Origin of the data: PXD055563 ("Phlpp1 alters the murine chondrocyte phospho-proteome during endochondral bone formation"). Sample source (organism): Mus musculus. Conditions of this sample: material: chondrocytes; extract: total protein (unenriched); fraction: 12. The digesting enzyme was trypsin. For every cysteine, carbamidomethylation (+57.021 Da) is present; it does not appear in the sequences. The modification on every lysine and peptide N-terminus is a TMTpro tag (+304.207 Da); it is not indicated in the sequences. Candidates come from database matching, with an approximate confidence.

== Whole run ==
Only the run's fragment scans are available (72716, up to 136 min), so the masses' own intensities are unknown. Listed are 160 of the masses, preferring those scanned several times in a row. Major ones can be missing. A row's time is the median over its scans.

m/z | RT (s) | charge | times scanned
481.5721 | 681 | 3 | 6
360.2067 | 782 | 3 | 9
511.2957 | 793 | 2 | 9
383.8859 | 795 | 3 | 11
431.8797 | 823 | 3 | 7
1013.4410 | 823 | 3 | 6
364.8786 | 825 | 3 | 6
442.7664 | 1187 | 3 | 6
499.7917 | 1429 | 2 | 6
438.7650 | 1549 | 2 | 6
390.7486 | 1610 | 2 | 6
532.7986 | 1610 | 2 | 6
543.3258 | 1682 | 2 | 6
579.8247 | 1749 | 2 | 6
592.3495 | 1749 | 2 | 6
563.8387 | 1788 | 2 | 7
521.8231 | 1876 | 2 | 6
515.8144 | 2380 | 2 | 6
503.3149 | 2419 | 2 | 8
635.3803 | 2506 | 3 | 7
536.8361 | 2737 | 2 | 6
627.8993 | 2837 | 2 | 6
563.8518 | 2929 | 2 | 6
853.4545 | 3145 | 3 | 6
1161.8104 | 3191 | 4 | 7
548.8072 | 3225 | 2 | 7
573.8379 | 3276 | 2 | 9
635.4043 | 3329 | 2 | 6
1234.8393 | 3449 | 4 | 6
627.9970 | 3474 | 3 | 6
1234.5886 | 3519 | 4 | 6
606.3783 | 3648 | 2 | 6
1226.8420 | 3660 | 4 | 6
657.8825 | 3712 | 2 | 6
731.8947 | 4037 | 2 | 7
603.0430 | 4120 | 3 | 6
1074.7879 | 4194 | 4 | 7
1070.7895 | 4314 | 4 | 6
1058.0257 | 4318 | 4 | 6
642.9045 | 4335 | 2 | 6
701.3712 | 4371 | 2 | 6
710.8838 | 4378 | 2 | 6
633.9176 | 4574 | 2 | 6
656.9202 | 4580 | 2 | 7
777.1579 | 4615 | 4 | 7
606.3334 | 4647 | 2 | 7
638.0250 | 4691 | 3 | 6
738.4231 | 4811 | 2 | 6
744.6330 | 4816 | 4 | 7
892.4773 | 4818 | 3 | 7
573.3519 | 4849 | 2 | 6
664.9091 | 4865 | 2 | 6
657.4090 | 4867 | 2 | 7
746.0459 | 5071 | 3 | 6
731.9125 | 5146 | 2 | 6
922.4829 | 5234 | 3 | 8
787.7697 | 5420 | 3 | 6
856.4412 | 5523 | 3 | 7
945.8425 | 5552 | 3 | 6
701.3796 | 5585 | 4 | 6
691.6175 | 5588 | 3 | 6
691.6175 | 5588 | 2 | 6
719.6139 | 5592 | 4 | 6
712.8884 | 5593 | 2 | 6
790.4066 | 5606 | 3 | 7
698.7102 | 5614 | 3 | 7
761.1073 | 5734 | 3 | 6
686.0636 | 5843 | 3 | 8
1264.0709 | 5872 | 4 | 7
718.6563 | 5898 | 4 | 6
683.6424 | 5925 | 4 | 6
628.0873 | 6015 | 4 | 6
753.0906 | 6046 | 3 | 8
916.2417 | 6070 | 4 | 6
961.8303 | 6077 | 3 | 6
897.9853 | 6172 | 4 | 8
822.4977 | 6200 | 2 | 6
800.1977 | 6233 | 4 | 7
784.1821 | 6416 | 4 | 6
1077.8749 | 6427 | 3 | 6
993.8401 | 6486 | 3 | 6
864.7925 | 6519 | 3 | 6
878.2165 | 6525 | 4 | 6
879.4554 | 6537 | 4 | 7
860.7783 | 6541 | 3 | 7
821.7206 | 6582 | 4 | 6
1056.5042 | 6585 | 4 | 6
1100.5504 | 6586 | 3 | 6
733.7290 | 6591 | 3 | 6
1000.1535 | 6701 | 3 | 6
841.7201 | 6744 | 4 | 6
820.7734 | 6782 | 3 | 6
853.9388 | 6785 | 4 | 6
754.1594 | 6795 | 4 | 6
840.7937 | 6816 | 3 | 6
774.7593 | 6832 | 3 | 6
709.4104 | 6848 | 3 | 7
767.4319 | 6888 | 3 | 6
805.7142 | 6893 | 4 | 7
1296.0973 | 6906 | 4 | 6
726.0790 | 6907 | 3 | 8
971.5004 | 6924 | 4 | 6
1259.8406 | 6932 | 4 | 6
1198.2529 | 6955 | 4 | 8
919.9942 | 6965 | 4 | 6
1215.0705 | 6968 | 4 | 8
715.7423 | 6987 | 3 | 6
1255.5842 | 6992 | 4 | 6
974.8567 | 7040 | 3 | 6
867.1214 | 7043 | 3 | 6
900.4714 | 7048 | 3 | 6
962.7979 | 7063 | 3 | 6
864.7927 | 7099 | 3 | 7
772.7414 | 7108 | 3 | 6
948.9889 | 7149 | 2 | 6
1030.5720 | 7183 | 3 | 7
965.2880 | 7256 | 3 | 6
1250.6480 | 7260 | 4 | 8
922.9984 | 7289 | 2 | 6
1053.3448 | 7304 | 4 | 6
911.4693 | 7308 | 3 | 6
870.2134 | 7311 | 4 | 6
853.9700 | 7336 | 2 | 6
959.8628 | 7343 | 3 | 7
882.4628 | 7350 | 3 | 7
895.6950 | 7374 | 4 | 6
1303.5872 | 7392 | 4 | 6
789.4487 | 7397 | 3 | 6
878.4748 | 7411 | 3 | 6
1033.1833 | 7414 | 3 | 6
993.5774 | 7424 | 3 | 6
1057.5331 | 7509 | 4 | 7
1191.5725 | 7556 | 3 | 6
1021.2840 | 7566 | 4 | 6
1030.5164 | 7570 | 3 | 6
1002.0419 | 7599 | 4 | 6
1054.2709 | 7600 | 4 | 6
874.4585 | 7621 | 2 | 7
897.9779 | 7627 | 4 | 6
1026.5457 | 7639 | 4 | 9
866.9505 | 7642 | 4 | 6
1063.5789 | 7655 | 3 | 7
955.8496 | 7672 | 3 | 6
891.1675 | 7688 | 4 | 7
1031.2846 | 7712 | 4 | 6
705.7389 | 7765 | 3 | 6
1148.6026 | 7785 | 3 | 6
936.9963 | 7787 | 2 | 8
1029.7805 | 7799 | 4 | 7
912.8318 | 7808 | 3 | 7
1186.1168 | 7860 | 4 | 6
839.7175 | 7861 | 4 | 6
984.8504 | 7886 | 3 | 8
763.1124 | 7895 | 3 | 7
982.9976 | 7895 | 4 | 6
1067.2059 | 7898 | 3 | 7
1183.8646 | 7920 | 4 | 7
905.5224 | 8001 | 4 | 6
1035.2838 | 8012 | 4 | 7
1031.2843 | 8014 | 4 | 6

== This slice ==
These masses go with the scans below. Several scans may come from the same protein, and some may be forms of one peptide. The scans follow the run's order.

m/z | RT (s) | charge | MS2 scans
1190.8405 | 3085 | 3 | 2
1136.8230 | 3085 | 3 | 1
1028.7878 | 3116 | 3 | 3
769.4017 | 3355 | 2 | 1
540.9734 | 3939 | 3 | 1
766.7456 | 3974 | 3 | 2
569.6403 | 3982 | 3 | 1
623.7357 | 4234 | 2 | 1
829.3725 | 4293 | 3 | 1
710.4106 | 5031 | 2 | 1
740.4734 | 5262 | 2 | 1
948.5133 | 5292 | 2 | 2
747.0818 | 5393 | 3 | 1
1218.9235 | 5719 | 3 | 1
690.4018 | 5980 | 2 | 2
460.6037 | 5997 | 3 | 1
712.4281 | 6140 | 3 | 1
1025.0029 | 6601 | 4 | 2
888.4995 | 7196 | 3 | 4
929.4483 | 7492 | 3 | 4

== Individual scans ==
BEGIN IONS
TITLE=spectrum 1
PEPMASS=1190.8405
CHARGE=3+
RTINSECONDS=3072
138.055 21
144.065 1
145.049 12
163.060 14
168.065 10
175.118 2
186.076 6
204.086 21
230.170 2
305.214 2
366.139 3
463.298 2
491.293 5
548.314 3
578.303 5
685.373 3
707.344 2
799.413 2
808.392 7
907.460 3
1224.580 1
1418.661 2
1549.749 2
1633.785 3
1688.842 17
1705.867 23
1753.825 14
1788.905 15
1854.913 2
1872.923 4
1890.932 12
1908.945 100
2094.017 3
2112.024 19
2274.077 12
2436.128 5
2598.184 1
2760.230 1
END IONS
Possible identities: {"WGHN[Glycan:HexNAc2Hex9]VTEFQQR": "90%"}
Assigned peaks:
m/z 175.118: y_1
m/z 578.303: y_4
m/z 707.344: y_5
m/z 808.392: y_6
m/z 907.460: y_7
m/z 491.293: b_1
m/z 548.314: b_2
m/z 685.373: b_3
m/z 799.413: b_4
m/z 463.298: a_1
m/z 138.055: HexNAc fragment oxonium
m/z 144.065: HexNAc fragment oxonium
m/z 168.065: HexNAc-2H2O oxonium
m/z 186.076: HexNAc-H2O oxonium
m/z 204.086: HexNAc oxonium
m/z 366.139: HexHexNAc oxonium
m/z 1705.867: Y0
m/z 1908.945: Y1
m/z 2112.024: Y2
m/z 2274.077: Y3
m/z 2436.128: Y4
m/z 2598.184: Y5
m/z 305.214: cleaved tag

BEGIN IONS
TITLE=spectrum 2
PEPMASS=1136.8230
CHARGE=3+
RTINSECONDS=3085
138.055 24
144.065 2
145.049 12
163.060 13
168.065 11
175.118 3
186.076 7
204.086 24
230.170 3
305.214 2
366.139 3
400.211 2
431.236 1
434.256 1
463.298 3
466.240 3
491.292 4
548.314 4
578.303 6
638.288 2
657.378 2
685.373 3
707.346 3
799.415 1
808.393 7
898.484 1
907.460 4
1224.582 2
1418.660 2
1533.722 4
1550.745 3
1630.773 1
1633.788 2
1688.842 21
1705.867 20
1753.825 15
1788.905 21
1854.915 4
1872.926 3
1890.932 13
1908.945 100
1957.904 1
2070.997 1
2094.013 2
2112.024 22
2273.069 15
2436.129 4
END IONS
Possible identities: {"WGHN[Glycan:HexNAc2Hex8]VTEFQQR": "90%"}
Assigned peaks:
m/z 175.118: y_1
m/z 431.236: y_3
m/z 578.303: y_4
m/z 707.346: y_5
m/z 808.393: y_6
m/z 907.460: y_7
m/z 491.292: b_1
m/z 548.314: b_2
m/z 685.373: b_3
m/z 799.415: b_4
m/z 400.211: b_4^2
m/z 898.484: b_5
m/z 463.298: a_1
m/z 657.378: a_3
m/z 138.055: HexNAc fragment oxonium
m/z 144.065: HexNAc fragment oxonium
m/z 168.065: HexNAc-2H2O oxonium
m/z 186.076: HexNAc-H2O oxonium
m/z 204.086: HexNAc oxonium
m/z 366.139: HexHexNAc oxonium
m/z 1705.867: Y0
m/z 1908.945: Y1
m/z 2112.024: Y2
m/z 2436.129: Y4
m/z 305.214: cleaved tag

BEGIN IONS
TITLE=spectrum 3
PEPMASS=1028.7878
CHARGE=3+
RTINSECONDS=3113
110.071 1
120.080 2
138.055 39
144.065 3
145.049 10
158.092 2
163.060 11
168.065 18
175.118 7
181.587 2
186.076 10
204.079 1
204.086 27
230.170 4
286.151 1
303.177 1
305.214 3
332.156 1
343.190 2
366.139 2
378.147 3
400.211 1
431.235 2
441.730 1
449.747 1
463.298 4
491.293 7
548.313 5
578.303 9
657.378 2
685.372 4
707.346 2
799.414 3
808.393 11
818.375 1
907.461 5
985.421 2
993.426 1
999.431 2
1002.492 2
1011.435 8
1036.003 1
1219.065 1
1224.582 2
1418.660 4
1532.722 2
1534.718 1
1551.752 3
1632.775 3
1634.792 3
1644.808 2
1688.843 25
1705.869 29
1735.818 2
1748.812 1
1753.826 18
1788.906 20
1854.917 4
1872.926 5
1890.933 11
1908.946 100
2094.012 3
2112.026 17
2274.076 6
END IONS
Possible identities: {"WGHN[Glycan:HexNAc2Hex6]VTEFQQR": "90%"}
Assigned peaks:
m/z 175.118: y_1
m/z 303.177: y_2
m/z 431.235: y_3
m/z 578.303: y_4
m/z 707.346: y_5
m/z 808.393: y_6
m/z 907.461: y_7
m/z 491.293: b_1
m/z 548.313: b_2
m/z 685.372: b_3
m/z 343.190: b_3^2
m/z 799.414: b_4
m/z 400.211: b_4^2
m/z 449.747: b_5^2
m/z 158.092: y_1-NH3
m/z 286.151: y_2-NH3
m/z 463.298: a_1
m/z 657.378: a_3
m/z 138.055: HexNAc fragment oxonium
m/z 144.065: HexNAc fragment oxonium
m/z 168.065: HexNAc-2H2O oxonium
m/z 186.076: HexNAc-H2O oxonium
m/z 204.086: HexNAc oxonium
m/z 366.139: HexHexNAc oxonium
m/z 1705.869: Y0
m/z 1908.946: Y1
m/z 2112.026: Y2
m/z 2274.076: Y3
m/z 110.071: imm. H
m/z 120.080: imm. F
m/z 305.214: cleaved tag

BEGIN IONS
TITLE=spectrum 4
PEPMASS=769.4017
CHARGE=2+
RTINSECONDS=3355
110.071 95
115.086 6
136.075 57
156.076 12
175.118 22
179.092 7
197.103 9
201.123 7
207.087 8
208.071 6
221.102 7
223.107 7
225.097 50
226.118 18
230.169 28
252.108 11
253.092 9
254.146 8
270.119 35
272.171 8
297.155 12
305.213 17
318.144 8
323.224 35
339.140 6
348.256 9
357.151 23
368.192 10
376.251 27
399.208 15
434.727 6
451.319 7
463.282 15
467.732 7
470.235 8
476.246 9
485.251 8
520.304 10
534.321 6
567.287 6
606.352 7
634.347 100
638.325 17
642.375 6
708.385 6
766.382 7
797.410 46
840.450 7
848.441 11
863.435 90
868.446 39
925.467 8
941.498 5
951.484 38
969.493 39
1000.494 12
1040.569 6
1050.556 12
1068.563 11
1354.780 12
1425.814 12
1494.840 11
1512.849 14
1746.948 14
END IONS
Possible identities: {"ASGNYATVISHN": "99%"}
Assigned peaks:
m/z 270.119: y_2
m/z 357.151: y_3
m/z 470.235: y_4
m/z 376.251: b_1
m/z 463.282: b_2
m/z 520.304: b_3
m/z 634.347: b_4
m/z 797.410: b_5
m/z 868.446: b_6
m/z 969.493: b_7
m/z 1068.563: b_8
m/z 252.108: y_2-H2O
m/z 253.092: y_2-NH3
m/z 339.140: y_3-H2O
m/z 951.484: b_7-H2O
m/z 1050.556: b_8-H2O
m/z 348.256: a_1
m/z 606.352: a_4
m/z 840.450: a_6
m/z 941.498: a_7
m/z 1040.569: a_8
m/z 197.103: internal SH-CO
m/z 201.123: internal TV
m/z 207.087: internal SH-H2O
m/z 225.097: internal SH
m/z 110.071: imm. H
m/z 136.075: imm. Y
m/z 305.213: cleaved tag

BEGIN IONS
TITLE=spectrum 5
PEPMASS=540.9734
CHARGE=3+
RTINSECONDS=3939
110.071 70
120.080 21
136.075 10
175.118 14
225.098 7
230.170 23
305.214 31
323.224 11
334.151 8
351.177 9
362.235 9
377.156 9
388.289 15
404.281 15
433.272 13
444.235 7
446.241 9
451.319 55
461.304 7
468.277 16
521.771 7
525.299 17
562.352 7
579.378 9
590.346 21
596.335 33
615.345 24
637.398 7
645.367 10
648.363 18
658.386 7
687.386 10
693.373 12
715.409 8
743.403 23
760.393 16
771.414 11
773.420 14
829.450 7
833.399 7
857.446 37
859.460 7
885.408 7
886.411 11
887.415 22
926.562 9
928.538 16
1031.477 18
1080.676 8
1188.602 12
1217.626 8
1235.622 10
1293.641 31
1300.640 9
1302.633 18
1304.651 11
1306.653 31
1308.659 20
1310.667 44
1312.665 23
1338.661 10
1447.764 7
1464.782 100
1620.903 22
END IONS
Possible identities: {"QSQLVDTLQQR via the M+1 peak": "80%"}
Assigned peaks:
m/z 175.118: y_1
m/z 645.367: y_5
m/z 760.393: y_6
m/z 859.460: y_7
m/z 433.272: b_1
m/z 648.363: b_3
m/z 305.214: cleaved tag

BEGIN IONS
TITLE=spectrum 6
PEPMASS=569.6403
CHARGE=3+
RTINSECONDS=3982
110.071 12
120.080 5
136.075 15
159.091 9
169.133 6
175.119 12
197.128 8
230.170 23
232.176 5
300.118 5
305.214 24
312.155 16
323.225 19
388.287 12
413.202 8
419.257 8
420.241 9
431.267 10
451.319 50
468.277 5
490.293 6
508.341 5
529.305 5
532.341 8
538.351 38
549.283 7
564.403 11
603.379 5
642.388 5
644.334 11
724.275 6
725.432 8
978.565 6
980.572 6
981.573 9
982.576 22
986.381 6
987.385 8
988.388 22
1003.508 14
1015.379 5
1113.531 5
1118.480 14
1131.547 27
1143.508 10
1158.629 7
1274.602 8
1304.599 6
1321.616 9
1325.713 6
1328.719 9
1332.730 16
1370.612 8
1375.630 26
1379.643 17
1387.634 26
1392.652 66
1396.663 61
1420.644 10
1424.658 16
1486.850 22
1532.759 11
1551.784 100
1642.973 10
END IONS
Possible identities: {"DEINETDLK with a sodium ion in place of a proton (+21.982 Da) (unlocalised)": "30%"}
Assigned peaks:
m/z 451.319: y_1
m/z 564.403: y_2
m/z 1158.629: y_7
m/z 644.334: y_8^2
m/z 420.241: b_1
m/z 549.283: b_2
m/z 1143.508: b_7
m/z 305.214: cleaved tag

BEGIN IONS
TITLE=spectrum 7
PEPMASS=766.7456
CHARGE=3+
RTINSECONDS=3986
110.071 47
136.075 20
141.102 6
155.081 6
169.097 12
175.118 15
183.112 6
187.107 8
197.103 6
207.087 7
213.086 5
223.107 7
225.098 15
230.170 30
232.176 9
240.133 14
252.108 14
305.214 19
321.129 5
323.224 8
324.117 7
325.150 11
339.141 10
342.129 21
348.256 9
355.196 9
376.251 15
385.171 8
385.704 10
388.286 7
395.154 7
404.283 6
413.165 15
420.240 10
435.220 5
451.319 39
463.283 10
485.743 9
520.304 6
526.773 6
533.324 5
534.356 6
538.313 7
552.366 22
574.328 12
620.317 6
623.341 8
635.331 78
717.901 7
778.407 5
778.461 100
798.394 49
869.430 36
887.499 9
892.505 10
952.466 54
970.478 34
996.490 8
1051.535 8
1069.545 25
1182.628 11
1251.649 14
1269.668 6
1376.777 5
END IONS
Compared with scan 4, the neutral mass is about 760.43 Da heavier. Shared peaks include scan 4's b_1, b_2 and b_3.
Possible identities: {"ASGN[Deamidated]YATVISHNPETK": "99%"}
Assigned peaks:
m/z 451.319: y_1
m/z 552.366: y_2
m/z 778.461: y_4
m/z 892.505: y_5
m/z 376.251: b_1
m/z 463.283: b_2
m/z 520.304: b_3
m/z 635.331: b_4
m/z 798.394: b_5
m/z 869.430: b_6
m/z 970.478: b_7
m/z 1069.545: b_8
m/z 1182.628: b_9
m/z 1269.668: b_10
m/z 534.356: y_2-H2O
m/z 952.466: b_7-H2O
m/z 1051.535: b_8-H2O
m/z 1251.649: b_10-H2O
m/z 348.256: a_1
m/z 197.103: internal SH-CO
m/z 207.087: internal SH-H2O
m/z 225.098: internal SH
m/z 252.108: internal HN
m/z 321.129: internal SHN-H2O
m/z 339.141: internal SHN
m/z 435.220: internal YATV
m/z 110.071: imm. H
m/z 136.075: imm. Y
m/z 305.214: cleaved tag

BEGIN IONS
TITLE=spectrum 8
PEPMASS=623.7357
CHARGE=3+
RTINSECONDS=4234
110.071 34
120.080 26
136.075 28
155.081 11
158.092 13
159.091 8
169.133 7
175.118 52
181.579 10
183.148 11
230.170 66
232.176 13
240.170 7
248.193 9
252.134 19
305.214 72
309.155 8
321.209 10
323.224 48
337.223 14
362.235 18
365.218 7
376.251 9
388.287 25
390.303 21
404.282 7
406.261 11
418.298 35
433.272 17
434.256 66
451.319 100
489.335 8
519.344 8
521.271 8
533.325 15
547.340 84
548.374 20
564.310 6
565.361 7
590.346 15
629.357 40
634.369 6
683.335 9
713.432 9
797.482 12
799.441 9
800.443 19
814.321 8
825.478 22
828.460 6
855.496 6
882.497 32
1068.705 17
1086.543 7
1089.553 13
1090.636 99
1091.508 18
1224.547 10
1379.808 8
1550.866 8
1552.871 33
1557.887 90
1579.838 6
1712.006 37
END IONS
Possible identities: no peptide assigned

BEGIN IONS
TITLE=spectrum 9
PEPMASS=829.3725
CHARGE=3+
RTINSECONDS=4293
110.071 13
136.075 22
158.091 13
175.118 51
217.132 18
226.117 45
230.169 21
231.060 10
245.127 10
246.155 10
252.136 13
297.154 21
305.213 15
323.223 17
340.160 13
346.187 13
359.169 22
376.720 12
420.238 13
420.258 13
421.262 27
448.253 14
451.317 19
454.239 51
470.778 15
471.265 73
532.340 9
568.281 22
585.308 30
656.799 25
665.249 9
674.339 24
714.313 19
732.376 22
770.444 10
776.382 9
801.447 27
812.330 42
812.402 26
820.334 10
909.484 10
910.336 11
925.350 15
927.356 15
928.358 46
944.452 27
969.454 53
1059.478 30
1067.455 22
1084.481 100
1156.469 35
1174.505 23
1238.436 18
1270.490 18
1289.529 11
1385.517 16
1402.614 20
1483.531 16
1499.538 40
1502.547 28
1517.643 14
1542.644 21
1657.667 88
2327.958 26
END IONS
Possible identities: {"DRDYDDIDDDDPFNPQAR": "99%"}
Assigned peaks:
m/z 175.118: y_1
m/z 246.155: y_2
m/z 471.265: y_4
m/z 585.308: y_5
m/z 732.376: y_6
m/z 944.452: y_8
m/z 1059.478: y_9
m/z 1174.505: y_10
m/z 1289.529: y_11
m/z 1402.614: y_12
m/z 1517.643: y_13
m/z 420.238: b_1
m/z 346.187: b_3^2
m/z 969.454: b_5
m/z 1084.481: b_6
m/z 656.799: b_8^2
m/z 714.313: b_9^2
m/z 1542.644: b_10
m/z 1657.667: b_11
m/z 158.091: y_1-NH3
m/z 454.239: y_4-NH3
m/z 568.281: y_5-NH3
m/z 812.402: y_7-NH3
m/z 674.339: b_3-NH3
m/z 1067.455: b_6-NH3
m/z 820.334: b_11-H2O^2
m/z 217.132: internal PF-CO
m/z 226.117: internal PQ
m/z 231.060: internal DD
m/z 245.127: internal PF
m/z 297.154: internal PQA
m/z 340.160: internal NPQ
m/z 359.169: internal PFN
m/z 136.075: imm. Y
m/z 305.213: cleaved tag

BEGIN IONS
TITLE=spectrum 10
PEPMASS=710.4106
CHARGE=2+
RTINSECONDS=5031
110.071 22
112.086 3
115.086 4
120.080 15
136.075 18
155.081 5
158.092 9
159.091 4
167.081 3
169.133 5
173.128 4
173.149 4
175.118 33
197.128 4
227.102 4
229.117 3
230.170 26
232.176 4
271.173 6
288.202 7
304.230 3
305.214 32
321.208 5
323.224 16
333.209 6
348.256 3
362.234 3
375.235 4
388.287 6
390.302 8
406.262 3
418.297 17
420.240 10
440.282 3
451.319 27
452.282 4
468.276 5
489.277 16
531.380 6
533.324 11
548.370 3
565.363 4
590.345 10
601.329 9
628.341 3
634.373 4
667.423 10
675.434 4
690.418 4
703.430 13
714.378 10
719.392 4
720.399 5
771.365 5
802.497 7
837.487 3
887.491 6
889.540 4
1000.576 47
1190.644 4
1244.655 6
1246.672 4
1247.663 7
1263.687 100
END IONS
Possible identities: {"DLGLVENSIR": "99%"}
Assigned peaks:
m/z 175.118: y_1
m/z 288.202: y_2
m/z 375.235: y_3
m/z 489.277: y_4
m/z 887.491: y_8
m/z 1000.576: y_9
m/z 420.240: b_1
m/z 533.324: b_2
m/z 590.345: b_3
m/z 703.430: b_4
m/z 802.497: b_5
m/z 158.092: y_1-NH3
m/z 271.173: y_2-NH3
m/z 675.434: a_4
m/z 112.086: imm. R-NH3
m/z 305.214: cleaved tag

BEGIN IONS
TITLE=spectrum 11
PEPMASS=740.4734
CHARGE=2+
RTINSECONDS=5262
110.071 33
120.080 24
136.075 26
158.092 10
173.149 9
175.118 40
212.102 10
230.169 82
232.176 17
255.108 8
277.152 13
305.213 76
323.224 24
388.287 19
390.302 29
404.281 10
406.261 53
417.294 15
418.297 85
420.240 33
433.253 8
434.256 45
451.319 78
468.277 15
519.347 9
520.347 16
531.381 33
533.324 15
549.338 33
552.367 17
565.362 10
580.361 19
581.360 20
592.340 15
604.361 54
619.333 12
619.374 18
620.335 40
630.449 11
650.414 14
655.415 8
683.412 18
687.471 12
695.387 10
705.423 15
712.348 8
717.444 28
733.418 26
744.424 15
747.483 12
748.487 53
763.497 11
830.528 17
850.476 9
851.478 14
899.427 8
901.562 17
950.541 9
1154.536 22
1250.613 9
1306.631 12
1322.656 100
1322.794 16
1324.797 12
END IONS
Possible identities: {"DLAIIAQK": "99%"}
Assigned peaks:
m/z 451.319: y_1
m/z 650.414: y_3
m/z 763.497: y_4
m/z 420.240: b_1
m/z 533.324: b_2
m/z 604.361: b_3
m/z 717.444: b_4
m/z 830.528: b_5
m/z 901.562: b_6
m/z 305.213: cleaved tag
Likely interfering peptide: LLVGVDEK, charge 2, m/z 740.96; its peaks: b_2 531.381, y_2 580.361, b_3 630.449, b_4 687.471, y_3 695.387, y_5 851.478, y_6 950.541

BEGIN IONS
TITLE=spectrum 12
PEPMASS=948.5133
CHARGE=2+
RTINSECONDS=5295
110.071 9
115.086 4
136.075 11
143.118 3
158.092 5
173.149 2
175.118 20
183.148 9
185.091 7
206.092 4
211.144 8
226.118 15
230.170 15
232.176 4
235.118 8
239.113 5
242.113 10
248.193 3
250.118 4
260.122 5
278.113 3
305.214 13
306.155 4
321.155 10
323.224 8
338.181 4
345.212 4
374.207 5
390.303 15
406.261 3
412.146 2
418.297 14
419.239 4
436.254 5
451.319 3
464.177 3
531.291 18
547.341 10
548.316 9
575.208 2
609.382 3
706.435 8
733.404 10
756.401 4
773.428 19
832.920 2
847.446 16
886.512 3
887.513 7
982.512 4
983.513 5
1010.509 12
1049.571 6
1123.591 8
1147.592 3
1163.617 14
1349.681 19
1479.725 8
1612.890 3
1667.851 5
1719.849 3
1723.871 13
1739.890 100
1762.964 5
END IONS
Possible identities: {"IEGENYLPQPIYR": "99%"}
Assigned peaks:
m/z 175.118: y_1
m/z 338.181: y_2
m/z 548.316: y_4
m/z 773.428: y_6
m/z 886.512: y_7
m/z 1049.571: y_8
m/z 1163.617: y_9
m/z 1349.681: y_11
m/z 418.297: b_1
m/z 547.341: b_2
m/z 733.404: b_4
m/z 847.446: b_5
m/z 1010.509: b_6
m/z 1123.591: b_7
m/z 158.092: y_1-NH3
m/z 321.155: y_2-NH3
m/z 531.291: y_4-NH3
m/z 756.401: y_6-NH3
m/z 390.303: a_1
m/z 982.512: a_6
m/z 374.207: internal YLP
m/z 436.254: internal LPQP
m/z 464.177: internal GENY
m/z 136.075: imm. Y
m/z 305.214: cleaved tag
m/z 983.513: a_6 iso1

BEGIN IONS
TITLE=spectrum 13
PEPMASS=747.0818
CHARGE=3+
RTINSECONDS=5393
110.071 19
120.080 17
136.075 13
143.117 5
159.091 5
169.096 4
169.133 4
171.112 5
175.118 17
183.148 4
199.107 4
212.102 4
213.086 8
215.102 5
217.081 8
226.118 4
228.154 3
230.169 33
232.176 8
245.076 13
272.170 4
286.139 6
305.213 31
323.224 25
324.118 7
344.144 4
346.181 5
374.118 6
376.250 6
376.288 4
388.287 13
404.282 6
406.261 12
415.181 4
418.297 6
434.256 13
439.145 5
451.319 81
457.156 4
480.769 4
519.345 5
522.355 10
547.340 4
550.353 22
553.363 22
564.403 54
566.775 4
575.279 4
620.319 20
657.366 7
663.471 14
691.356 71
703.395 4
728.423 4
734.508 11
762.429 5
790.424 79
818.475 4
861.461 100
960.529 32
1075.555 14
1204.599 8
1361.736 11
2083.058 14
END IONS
Possible identities: {"EGEAVAVDEETAAVLK": "99%"}
Assigned peaks:
m/z 451.319: y_1
m/z 564.403: y_2
m/z 663.471: y_3
m/z 734.508: y_4
m/z 434.256: b_1
m/z 620.319: b_3
m/z 691.356: b_4
m/z 790.424: b_5
m/z 861.461: b_6
m/z 960.529: b_7
m/z 1075.555: b_8
m/z 1204.599: b_9
m/z 1361.736: y_10-NH3
m/z 406.261: a_1
m/z 762.429: a_5
m/z 143.117: internal AV-CO
m/z 171.112: internal AV
m/z 215.102: internal VD
m/z 217.081: internal DE-CO
m/z 245.076: internal DE
m/z 286.139: internal AVD
m/z 344.144: internal VDE
m/z 374.118: internal DEE
m/z 415.181: internal AVDE
m/z 305.213: cleaved tag

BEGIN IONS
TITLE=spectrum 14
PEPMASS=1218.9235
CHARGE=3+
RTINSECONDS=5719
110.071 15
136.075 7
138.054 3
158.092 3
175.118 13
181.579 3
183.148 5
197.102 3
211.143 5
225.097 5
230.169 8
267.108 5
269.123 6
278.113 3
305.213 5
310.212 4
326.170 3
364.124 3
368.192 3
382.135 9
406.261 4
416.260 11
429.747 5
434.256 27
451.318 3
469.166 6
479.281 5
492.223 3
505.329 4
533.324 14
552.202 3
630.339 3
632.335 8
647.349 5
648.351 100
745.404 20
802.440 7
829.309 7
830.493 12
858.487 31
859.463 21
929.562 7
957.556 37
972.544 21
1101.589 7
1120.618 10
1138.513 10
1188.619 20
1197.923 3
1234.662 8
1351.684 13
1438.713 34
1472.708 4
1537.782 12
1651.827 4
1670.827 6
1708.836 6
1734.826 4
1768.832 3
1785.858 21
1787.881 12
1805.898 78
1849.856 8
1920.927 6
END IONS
Possible identities: {"EVDPLVYNM[Oxidation]SHEDPGNVSYSEIGGLSEQIR": "99%"}
Assigned peaks:
m/z 175.118: y_1
m/z 416.260: y_3
m/z 632.335: y_5
m/z 802.440: y_7
m/z 859.463: y_8
m/z 972.544: y_9
m/z 1101.589: y_10
m/z 1188.619: y_11
m/z 1351.684: y_12
m/z 1438.713: y_13
m/z 1537.782: y_14
m/z 1651.827: y_15
m/z 1708.836: y_16
m/z 1805.898: y_17
m/z 1920.927: y_18
m/z 434.256: b_1
m/z 533.324: b_2
m/z 648.351: b_3
m/z 745.404: b_4
m/z 858.487: b_5
m/z 957.556: b_6
m/z 1120.618: b_7
m/z 1234.662: b_8
m/z 1734.826: b_12
m/z 1849.856: b_13
m/z 158.092: y_1-NH3
m/z 1787.881: y_17-H2O
m/z 630.339: b_3-H2O
m/z 1670.827: b_12-CH4SO
m/z 1785.858: b_13-CH4SO
m/z 406.261: a_1
m/z 505.329: a_2
m/z 830.493: a_5
m/z 929.562: a_6
m/z 183.148: internal PL-CO
m/z 197.102: internal SH-CO
m/z 211.143: internal PL
m/z 225.097: internal SH
m/z 267.108: internal HE
m/z 269.123: internal PGN
m/z 278.113: internal YN
m/z 310.212: internal PLV
m/z 326.170: internal DPL
m/z 364.124: internal HED-H2O
m/z 368.192: internal PGNV
m/z 382.135: internal HED
m/z 469.166: internal SHED
m/z 110.071: imm. H
m/z 136.075: imm. Y
m/z 305.213: cleaved tag

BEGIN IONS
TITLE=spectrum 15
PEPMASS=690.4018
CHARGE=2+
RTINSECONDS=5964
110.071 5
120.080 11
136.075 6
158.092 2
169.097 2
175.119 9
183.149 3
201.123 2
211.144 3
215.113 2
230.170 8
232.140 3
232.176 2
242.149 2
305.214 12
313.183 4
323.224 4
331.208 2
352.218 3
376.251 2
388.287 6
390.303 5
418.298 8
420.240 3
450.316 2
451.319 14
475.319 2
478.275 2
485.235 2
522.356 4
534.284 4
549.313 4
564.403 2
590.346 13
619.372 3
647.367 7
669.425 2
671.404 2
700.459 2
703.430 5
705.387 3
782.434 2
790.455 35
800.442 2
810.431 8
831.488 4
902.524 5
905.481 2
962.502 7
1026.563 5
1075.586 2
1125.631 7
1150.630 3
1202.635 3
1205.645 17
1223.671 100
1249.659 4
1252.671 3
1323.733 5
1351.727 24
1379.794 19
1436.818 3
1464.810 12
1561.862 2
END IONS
Possible identities: {"IGDLQAFVGR": "99%"}
Assigned peaks:
m/z 175.119: y_1
m/z 232.140: y_2
m/z 331.208: y_3
m/z 478.275: y_4
m/z 549.313: y_5
m/z 790.455: y_7
m/z 905.481: y_8
m/z 962.502: y_9
m/z 418.298: b_1
m/z 475.319: b_2
m/z 590.346: b_3
m/z 703.430: b_4
m/z 831.488: b_5
m/z 902.524: b_6
m/z 158.092: y_1-NH3
m/z 215.113: y_2-NH3
m/z 390.303: a_1
m/z 1379.794: parent
m/z 120.080: imm. F
m/z 305.214: cleaved tag

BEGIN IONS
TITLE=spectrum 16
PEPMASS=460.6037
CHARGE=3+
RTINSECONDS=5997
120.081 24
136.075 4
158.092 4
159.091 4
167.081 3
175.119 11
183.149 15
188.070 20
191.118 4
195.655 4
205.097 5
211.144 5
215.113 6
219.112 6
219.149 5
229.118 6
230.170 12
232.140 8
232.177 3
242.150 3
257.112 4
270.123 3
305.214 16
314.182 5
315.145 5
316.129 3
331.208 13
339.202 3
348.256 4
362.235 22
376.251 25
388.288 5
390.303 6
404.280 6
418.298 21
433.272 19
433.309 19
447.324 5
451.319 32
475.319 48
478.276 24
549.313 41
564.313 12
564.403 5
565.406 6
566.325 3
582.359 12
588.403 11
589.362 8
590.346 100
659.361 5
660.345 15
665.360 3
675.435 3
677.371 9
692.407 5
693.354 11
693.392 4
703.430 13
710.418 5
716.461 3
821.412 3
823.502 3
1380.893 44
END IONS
The same neutral mass as scan 15, at another charge. The peaks in common include scan 15's b_2, b_3, b_4, y_1, y_2, y_3, y_4 and y_5.
Possible identities: {"IGDLQAFVGR": "99%"}
Assigned peaks:
m/z 175.119: y_1
m/z 232.140: y_2
m/z 331.208: y_3
m/z 478.276: y_4
m/z 549.313: y_5
m/z 677.371: y_6
m/z 418.298: b_1
m/z 475.319: b_2
m/z 590.346: b_3
m/z 703.430: b_4
m/z 158.092: y_1-NH3
m/z 215.113: y_2-NH3
m/z 314.182: y_3-NH3
m/z 660.345: y_6-NH3
m/z 390.303: a_1
m/z 447.324: a_2
m/z 675.435: a_4
m/z 191.118: internal AF-CO
m/z 219.112: internal AF
m/z 229.118: internal DL
m/z 242.150: internal LQ
m/z 120.081: imm. F
m/z 305.214: cleaved tag

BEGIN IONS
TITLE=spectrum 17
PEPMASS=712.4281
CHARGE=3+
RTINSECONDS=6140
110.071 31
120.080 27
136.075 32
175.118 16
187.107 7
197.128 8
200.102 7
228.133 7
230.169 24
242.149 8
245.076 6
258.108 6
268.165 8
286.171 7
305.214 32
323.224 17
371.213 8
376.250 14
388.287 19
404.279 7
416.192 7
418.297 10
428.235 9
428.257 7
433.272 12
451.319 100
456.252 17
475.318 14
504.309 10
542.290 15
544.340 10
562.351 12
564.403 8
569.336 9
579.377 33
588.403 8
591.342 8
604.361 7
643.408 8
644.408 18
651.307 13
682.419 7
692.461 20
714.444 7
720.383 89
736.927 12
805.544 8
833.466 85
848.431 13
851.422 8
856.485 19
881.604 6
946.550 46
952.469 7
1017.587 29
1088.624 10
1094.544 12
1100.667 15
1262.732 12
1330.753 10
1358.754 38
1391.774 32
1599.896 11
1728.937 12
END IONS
Possible identities: {"QASEILAAQNLLQK": "99%"}
Assigned peaks:
m/z 451.319: y_1
m/z 579.377: y_2
m/z 692.461: y_3
m/z 805.544: y_4
m/z 433.272: b_1
m/z 504.309: b_2
m/z 591.342: b_3
m/z 720.383: b_4
m/z 833.466: b_5
m/z 946.550: b_6
m/z 1017.587: b_7
m/z 1088.624: b_8
m/z 562.351: y_2-NH3
m/z 200.102: internal AQ
m/z 228.133: internal NL
m/z 242.149: internal LQ
m/z 305.214: cleaved tag

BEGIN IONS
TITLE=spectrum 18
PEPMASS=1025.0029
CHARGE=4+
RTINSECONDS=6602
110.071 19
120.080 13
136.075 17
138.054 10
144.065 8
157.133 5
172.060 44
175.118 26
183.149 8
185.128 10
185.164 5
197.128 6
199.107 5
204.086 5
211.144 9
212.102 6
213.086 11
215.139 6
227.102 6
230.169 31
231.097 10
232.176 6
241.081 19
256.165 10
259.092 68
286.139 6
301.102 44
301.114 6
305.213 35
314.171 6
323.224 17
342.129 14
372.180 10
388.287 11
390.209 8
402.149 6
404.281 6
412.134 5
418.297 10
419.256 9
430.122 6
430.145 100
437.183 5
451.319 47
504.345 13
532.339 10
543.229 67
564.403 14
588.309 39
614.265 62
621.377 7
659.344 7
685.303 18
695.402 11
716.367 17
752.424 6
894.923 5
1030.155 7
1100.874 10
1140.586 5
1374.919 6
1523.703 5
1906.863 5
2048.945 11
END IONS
Possible identities: not identified

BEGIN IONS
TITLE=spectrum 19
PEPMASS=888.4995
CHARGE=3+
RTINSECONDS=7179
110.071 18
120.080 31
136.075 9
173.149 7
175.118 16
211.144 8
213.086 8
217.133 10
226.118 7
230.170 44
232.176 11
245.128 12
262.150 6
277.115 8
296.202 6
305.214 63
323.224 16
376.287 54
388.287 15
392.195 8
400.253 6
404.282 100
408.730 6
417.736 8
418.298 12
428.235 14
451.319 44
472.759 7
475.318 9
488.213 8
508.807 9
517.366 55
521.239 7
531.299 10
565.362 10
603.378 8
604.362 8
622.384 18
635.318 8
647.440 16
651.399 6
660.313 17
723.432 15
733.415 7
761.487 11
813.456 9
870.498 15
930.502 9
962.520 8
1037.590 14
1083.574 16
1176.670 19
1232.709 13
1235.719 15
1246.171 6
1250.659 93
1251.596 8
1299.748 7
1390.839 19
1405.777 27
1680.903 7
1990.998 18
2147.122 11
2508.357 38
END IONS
Possible identities: {"VLPFFERPDFQLFTGNK": "99%"}
Assigned peaks:
m/z 451.319: y_1
m/z 565.362: y_2
m/z 622.384: y_3
m/z 723.432: y_4
m/z 870.498: y_5
m/z 2147.122: y_15
m/z 404.282: b_1
m/z 517.366: b_2
m/z 761.487: b_4
m/z 1037.590: b_6
m/z 1405.777: b_9
m/z 1680.903: b_11
m/z 1176.670: b_7-NH3
m/z 962.520: b_13-NH3^2
m/z 376.287: a_1
m/z 392.195: internal PFF
m/z 488.213: internal PDFQ
m/z 521.239: internal PFFE
m/z 120.080: imm. F
m/z 305.214: cleaved tag

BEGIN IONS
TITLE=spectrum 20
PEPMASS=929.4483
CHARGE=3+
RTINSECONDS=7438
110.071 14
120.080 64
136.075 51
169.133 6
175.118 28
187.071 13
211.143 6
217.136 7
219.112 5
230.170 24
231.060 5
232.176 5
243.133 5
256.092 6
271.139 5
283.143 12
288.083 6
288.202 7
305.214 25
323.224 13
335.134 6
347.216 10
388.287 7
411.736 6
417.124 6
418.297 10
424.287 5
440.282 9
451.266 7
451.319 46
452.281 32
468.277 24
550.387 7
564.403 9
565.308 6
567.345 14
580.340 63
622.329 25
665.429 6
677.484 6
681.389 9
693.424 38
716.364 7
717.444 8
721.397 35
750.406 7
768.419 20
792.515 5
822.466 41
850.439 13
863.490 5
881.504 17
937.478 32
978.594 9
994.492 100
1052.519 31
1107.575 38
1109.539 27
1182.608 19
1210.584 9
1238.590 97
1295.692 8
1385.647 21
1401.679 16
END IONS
Possible identities: {"FQLEDDGEFYMIGSEVGNYLR": "99%"}
Assigned peaks:
m/z 175.118: y_1
m/z 288.202: y_2
m/z 451.266: y_3
m/z 565.308: y_4
m/z 622.329: y_5
m/z 721.397: y_6
m/z 850.439: y_7
m/z 994.492: y_9
m/z 1107.575: y_10
m/z 1401.679: y_12
m/z 452.281: b_1
m/z 580.340: b_2
m/z 693.424: b_3
m/z 822.466: b_4
m/z 1052.519: b_6
m/z 1109.539: b_7
m/z 1238.590: b_8
m/z 1385.647: b_9
m/z 424.287: a_1
m/z 665.429: a_3
m/z 1210.584: a_8
m/z 187.071: internal GE
m/z 231.060: internal DD
m/z 243.133: internal LE
m/z 271.139: internal VGN
m/z 288.083: internal DDG
m/z 335.134: internal GNY
m/z 417.124: internal EDDG
m/z 120.080: imm. F
m/z 136.075: imm. Y
m/z 305.214: cleaved tag

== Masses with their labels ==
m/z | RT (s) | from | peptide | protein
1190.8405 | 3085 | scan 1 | WGHN[Glycan:HexNAc2Hex9]VTEFQQR | Ero1a
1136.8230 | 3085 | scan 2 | WGHN[Glycan:HexNAc2Hex8]VTEFQQR | Ero1a
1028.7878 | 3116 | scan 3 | WGHN[Glycan:HexNAc2Hex6]VTEFQQR | Ero1a
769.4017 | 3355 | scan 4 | ASGNYATVISHN | Rpl8
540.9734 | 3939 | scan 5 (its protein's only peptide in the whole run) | QSQLVDTLQQR via the M+1 peak (uncertain) | Uaca, if the peptide is right (rests on one peptide)
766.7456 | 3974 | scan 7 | ASGN[Deamidated]YATVISHNPETK | Rpl8
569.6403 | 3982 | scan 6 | DEINETDLK and a sodium ion in place of a proton (+21.982 Da), position not fixed by the fragments (only a guess) | Slc3a2, if the peptide is right
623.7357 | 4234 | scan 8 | unassigned | -
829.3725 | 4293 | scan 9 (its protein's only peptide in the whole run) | DRDYDDIDDDDPFNPQAR | Ttyh2 (rests on one peptide)
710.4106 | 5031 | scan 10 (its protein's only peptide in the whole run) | DLGLVENSIR | Znfx1 (rests on one peptide)
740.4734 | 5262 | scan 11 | DLAIIAQK | As3mt
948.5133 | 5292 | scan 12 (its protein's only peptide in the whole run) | IEGENYLPQPIYR | Selenot (rests on one peptide)
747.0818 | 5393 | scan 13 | EGEAVAVDEETAAVLK | As3mt
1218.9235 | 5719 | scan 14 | EVDPLVYNM[Oxidation]SHEDPGNVSYSEIGGLSEQIR | Psmc6
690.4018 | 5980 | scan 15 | IGDLQAFVGR | Slc3a2
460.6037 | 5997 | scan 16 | IGDLQAFVGR | Slc3a2
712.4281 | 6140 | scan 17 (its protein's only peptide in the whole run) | QASEILAAQNLLQK | Uaca (rests on one peptide)
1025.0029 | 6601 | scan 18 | unassigned | -
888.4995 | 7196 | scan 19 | VLPFFERPDFQLFTGNK | Ero1a
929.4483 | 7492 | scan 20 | FQLEDDGEFYMIGSEVGNYLR | Smarcb1

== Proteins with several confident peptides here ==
- Scans 1, 2, 3 and 19: 2 peptides of ERO1-like protein alpha (Ero1a, Q8R180). These scans cover residues 273-283 and 314-330 of its 464 residues.
- Scans 4 and 7: 2 peptides of Large ribosomal subunit protein uL2 (Rpl8, P62918). These scans cover residues 129-144 of its 257 residues.
- Scans 11 and 13: 2 peptides of Arsenite methyltransferase (As3mt, Q91WU5). These scans cover residues 216-223 and 297-312 of its 376 residues.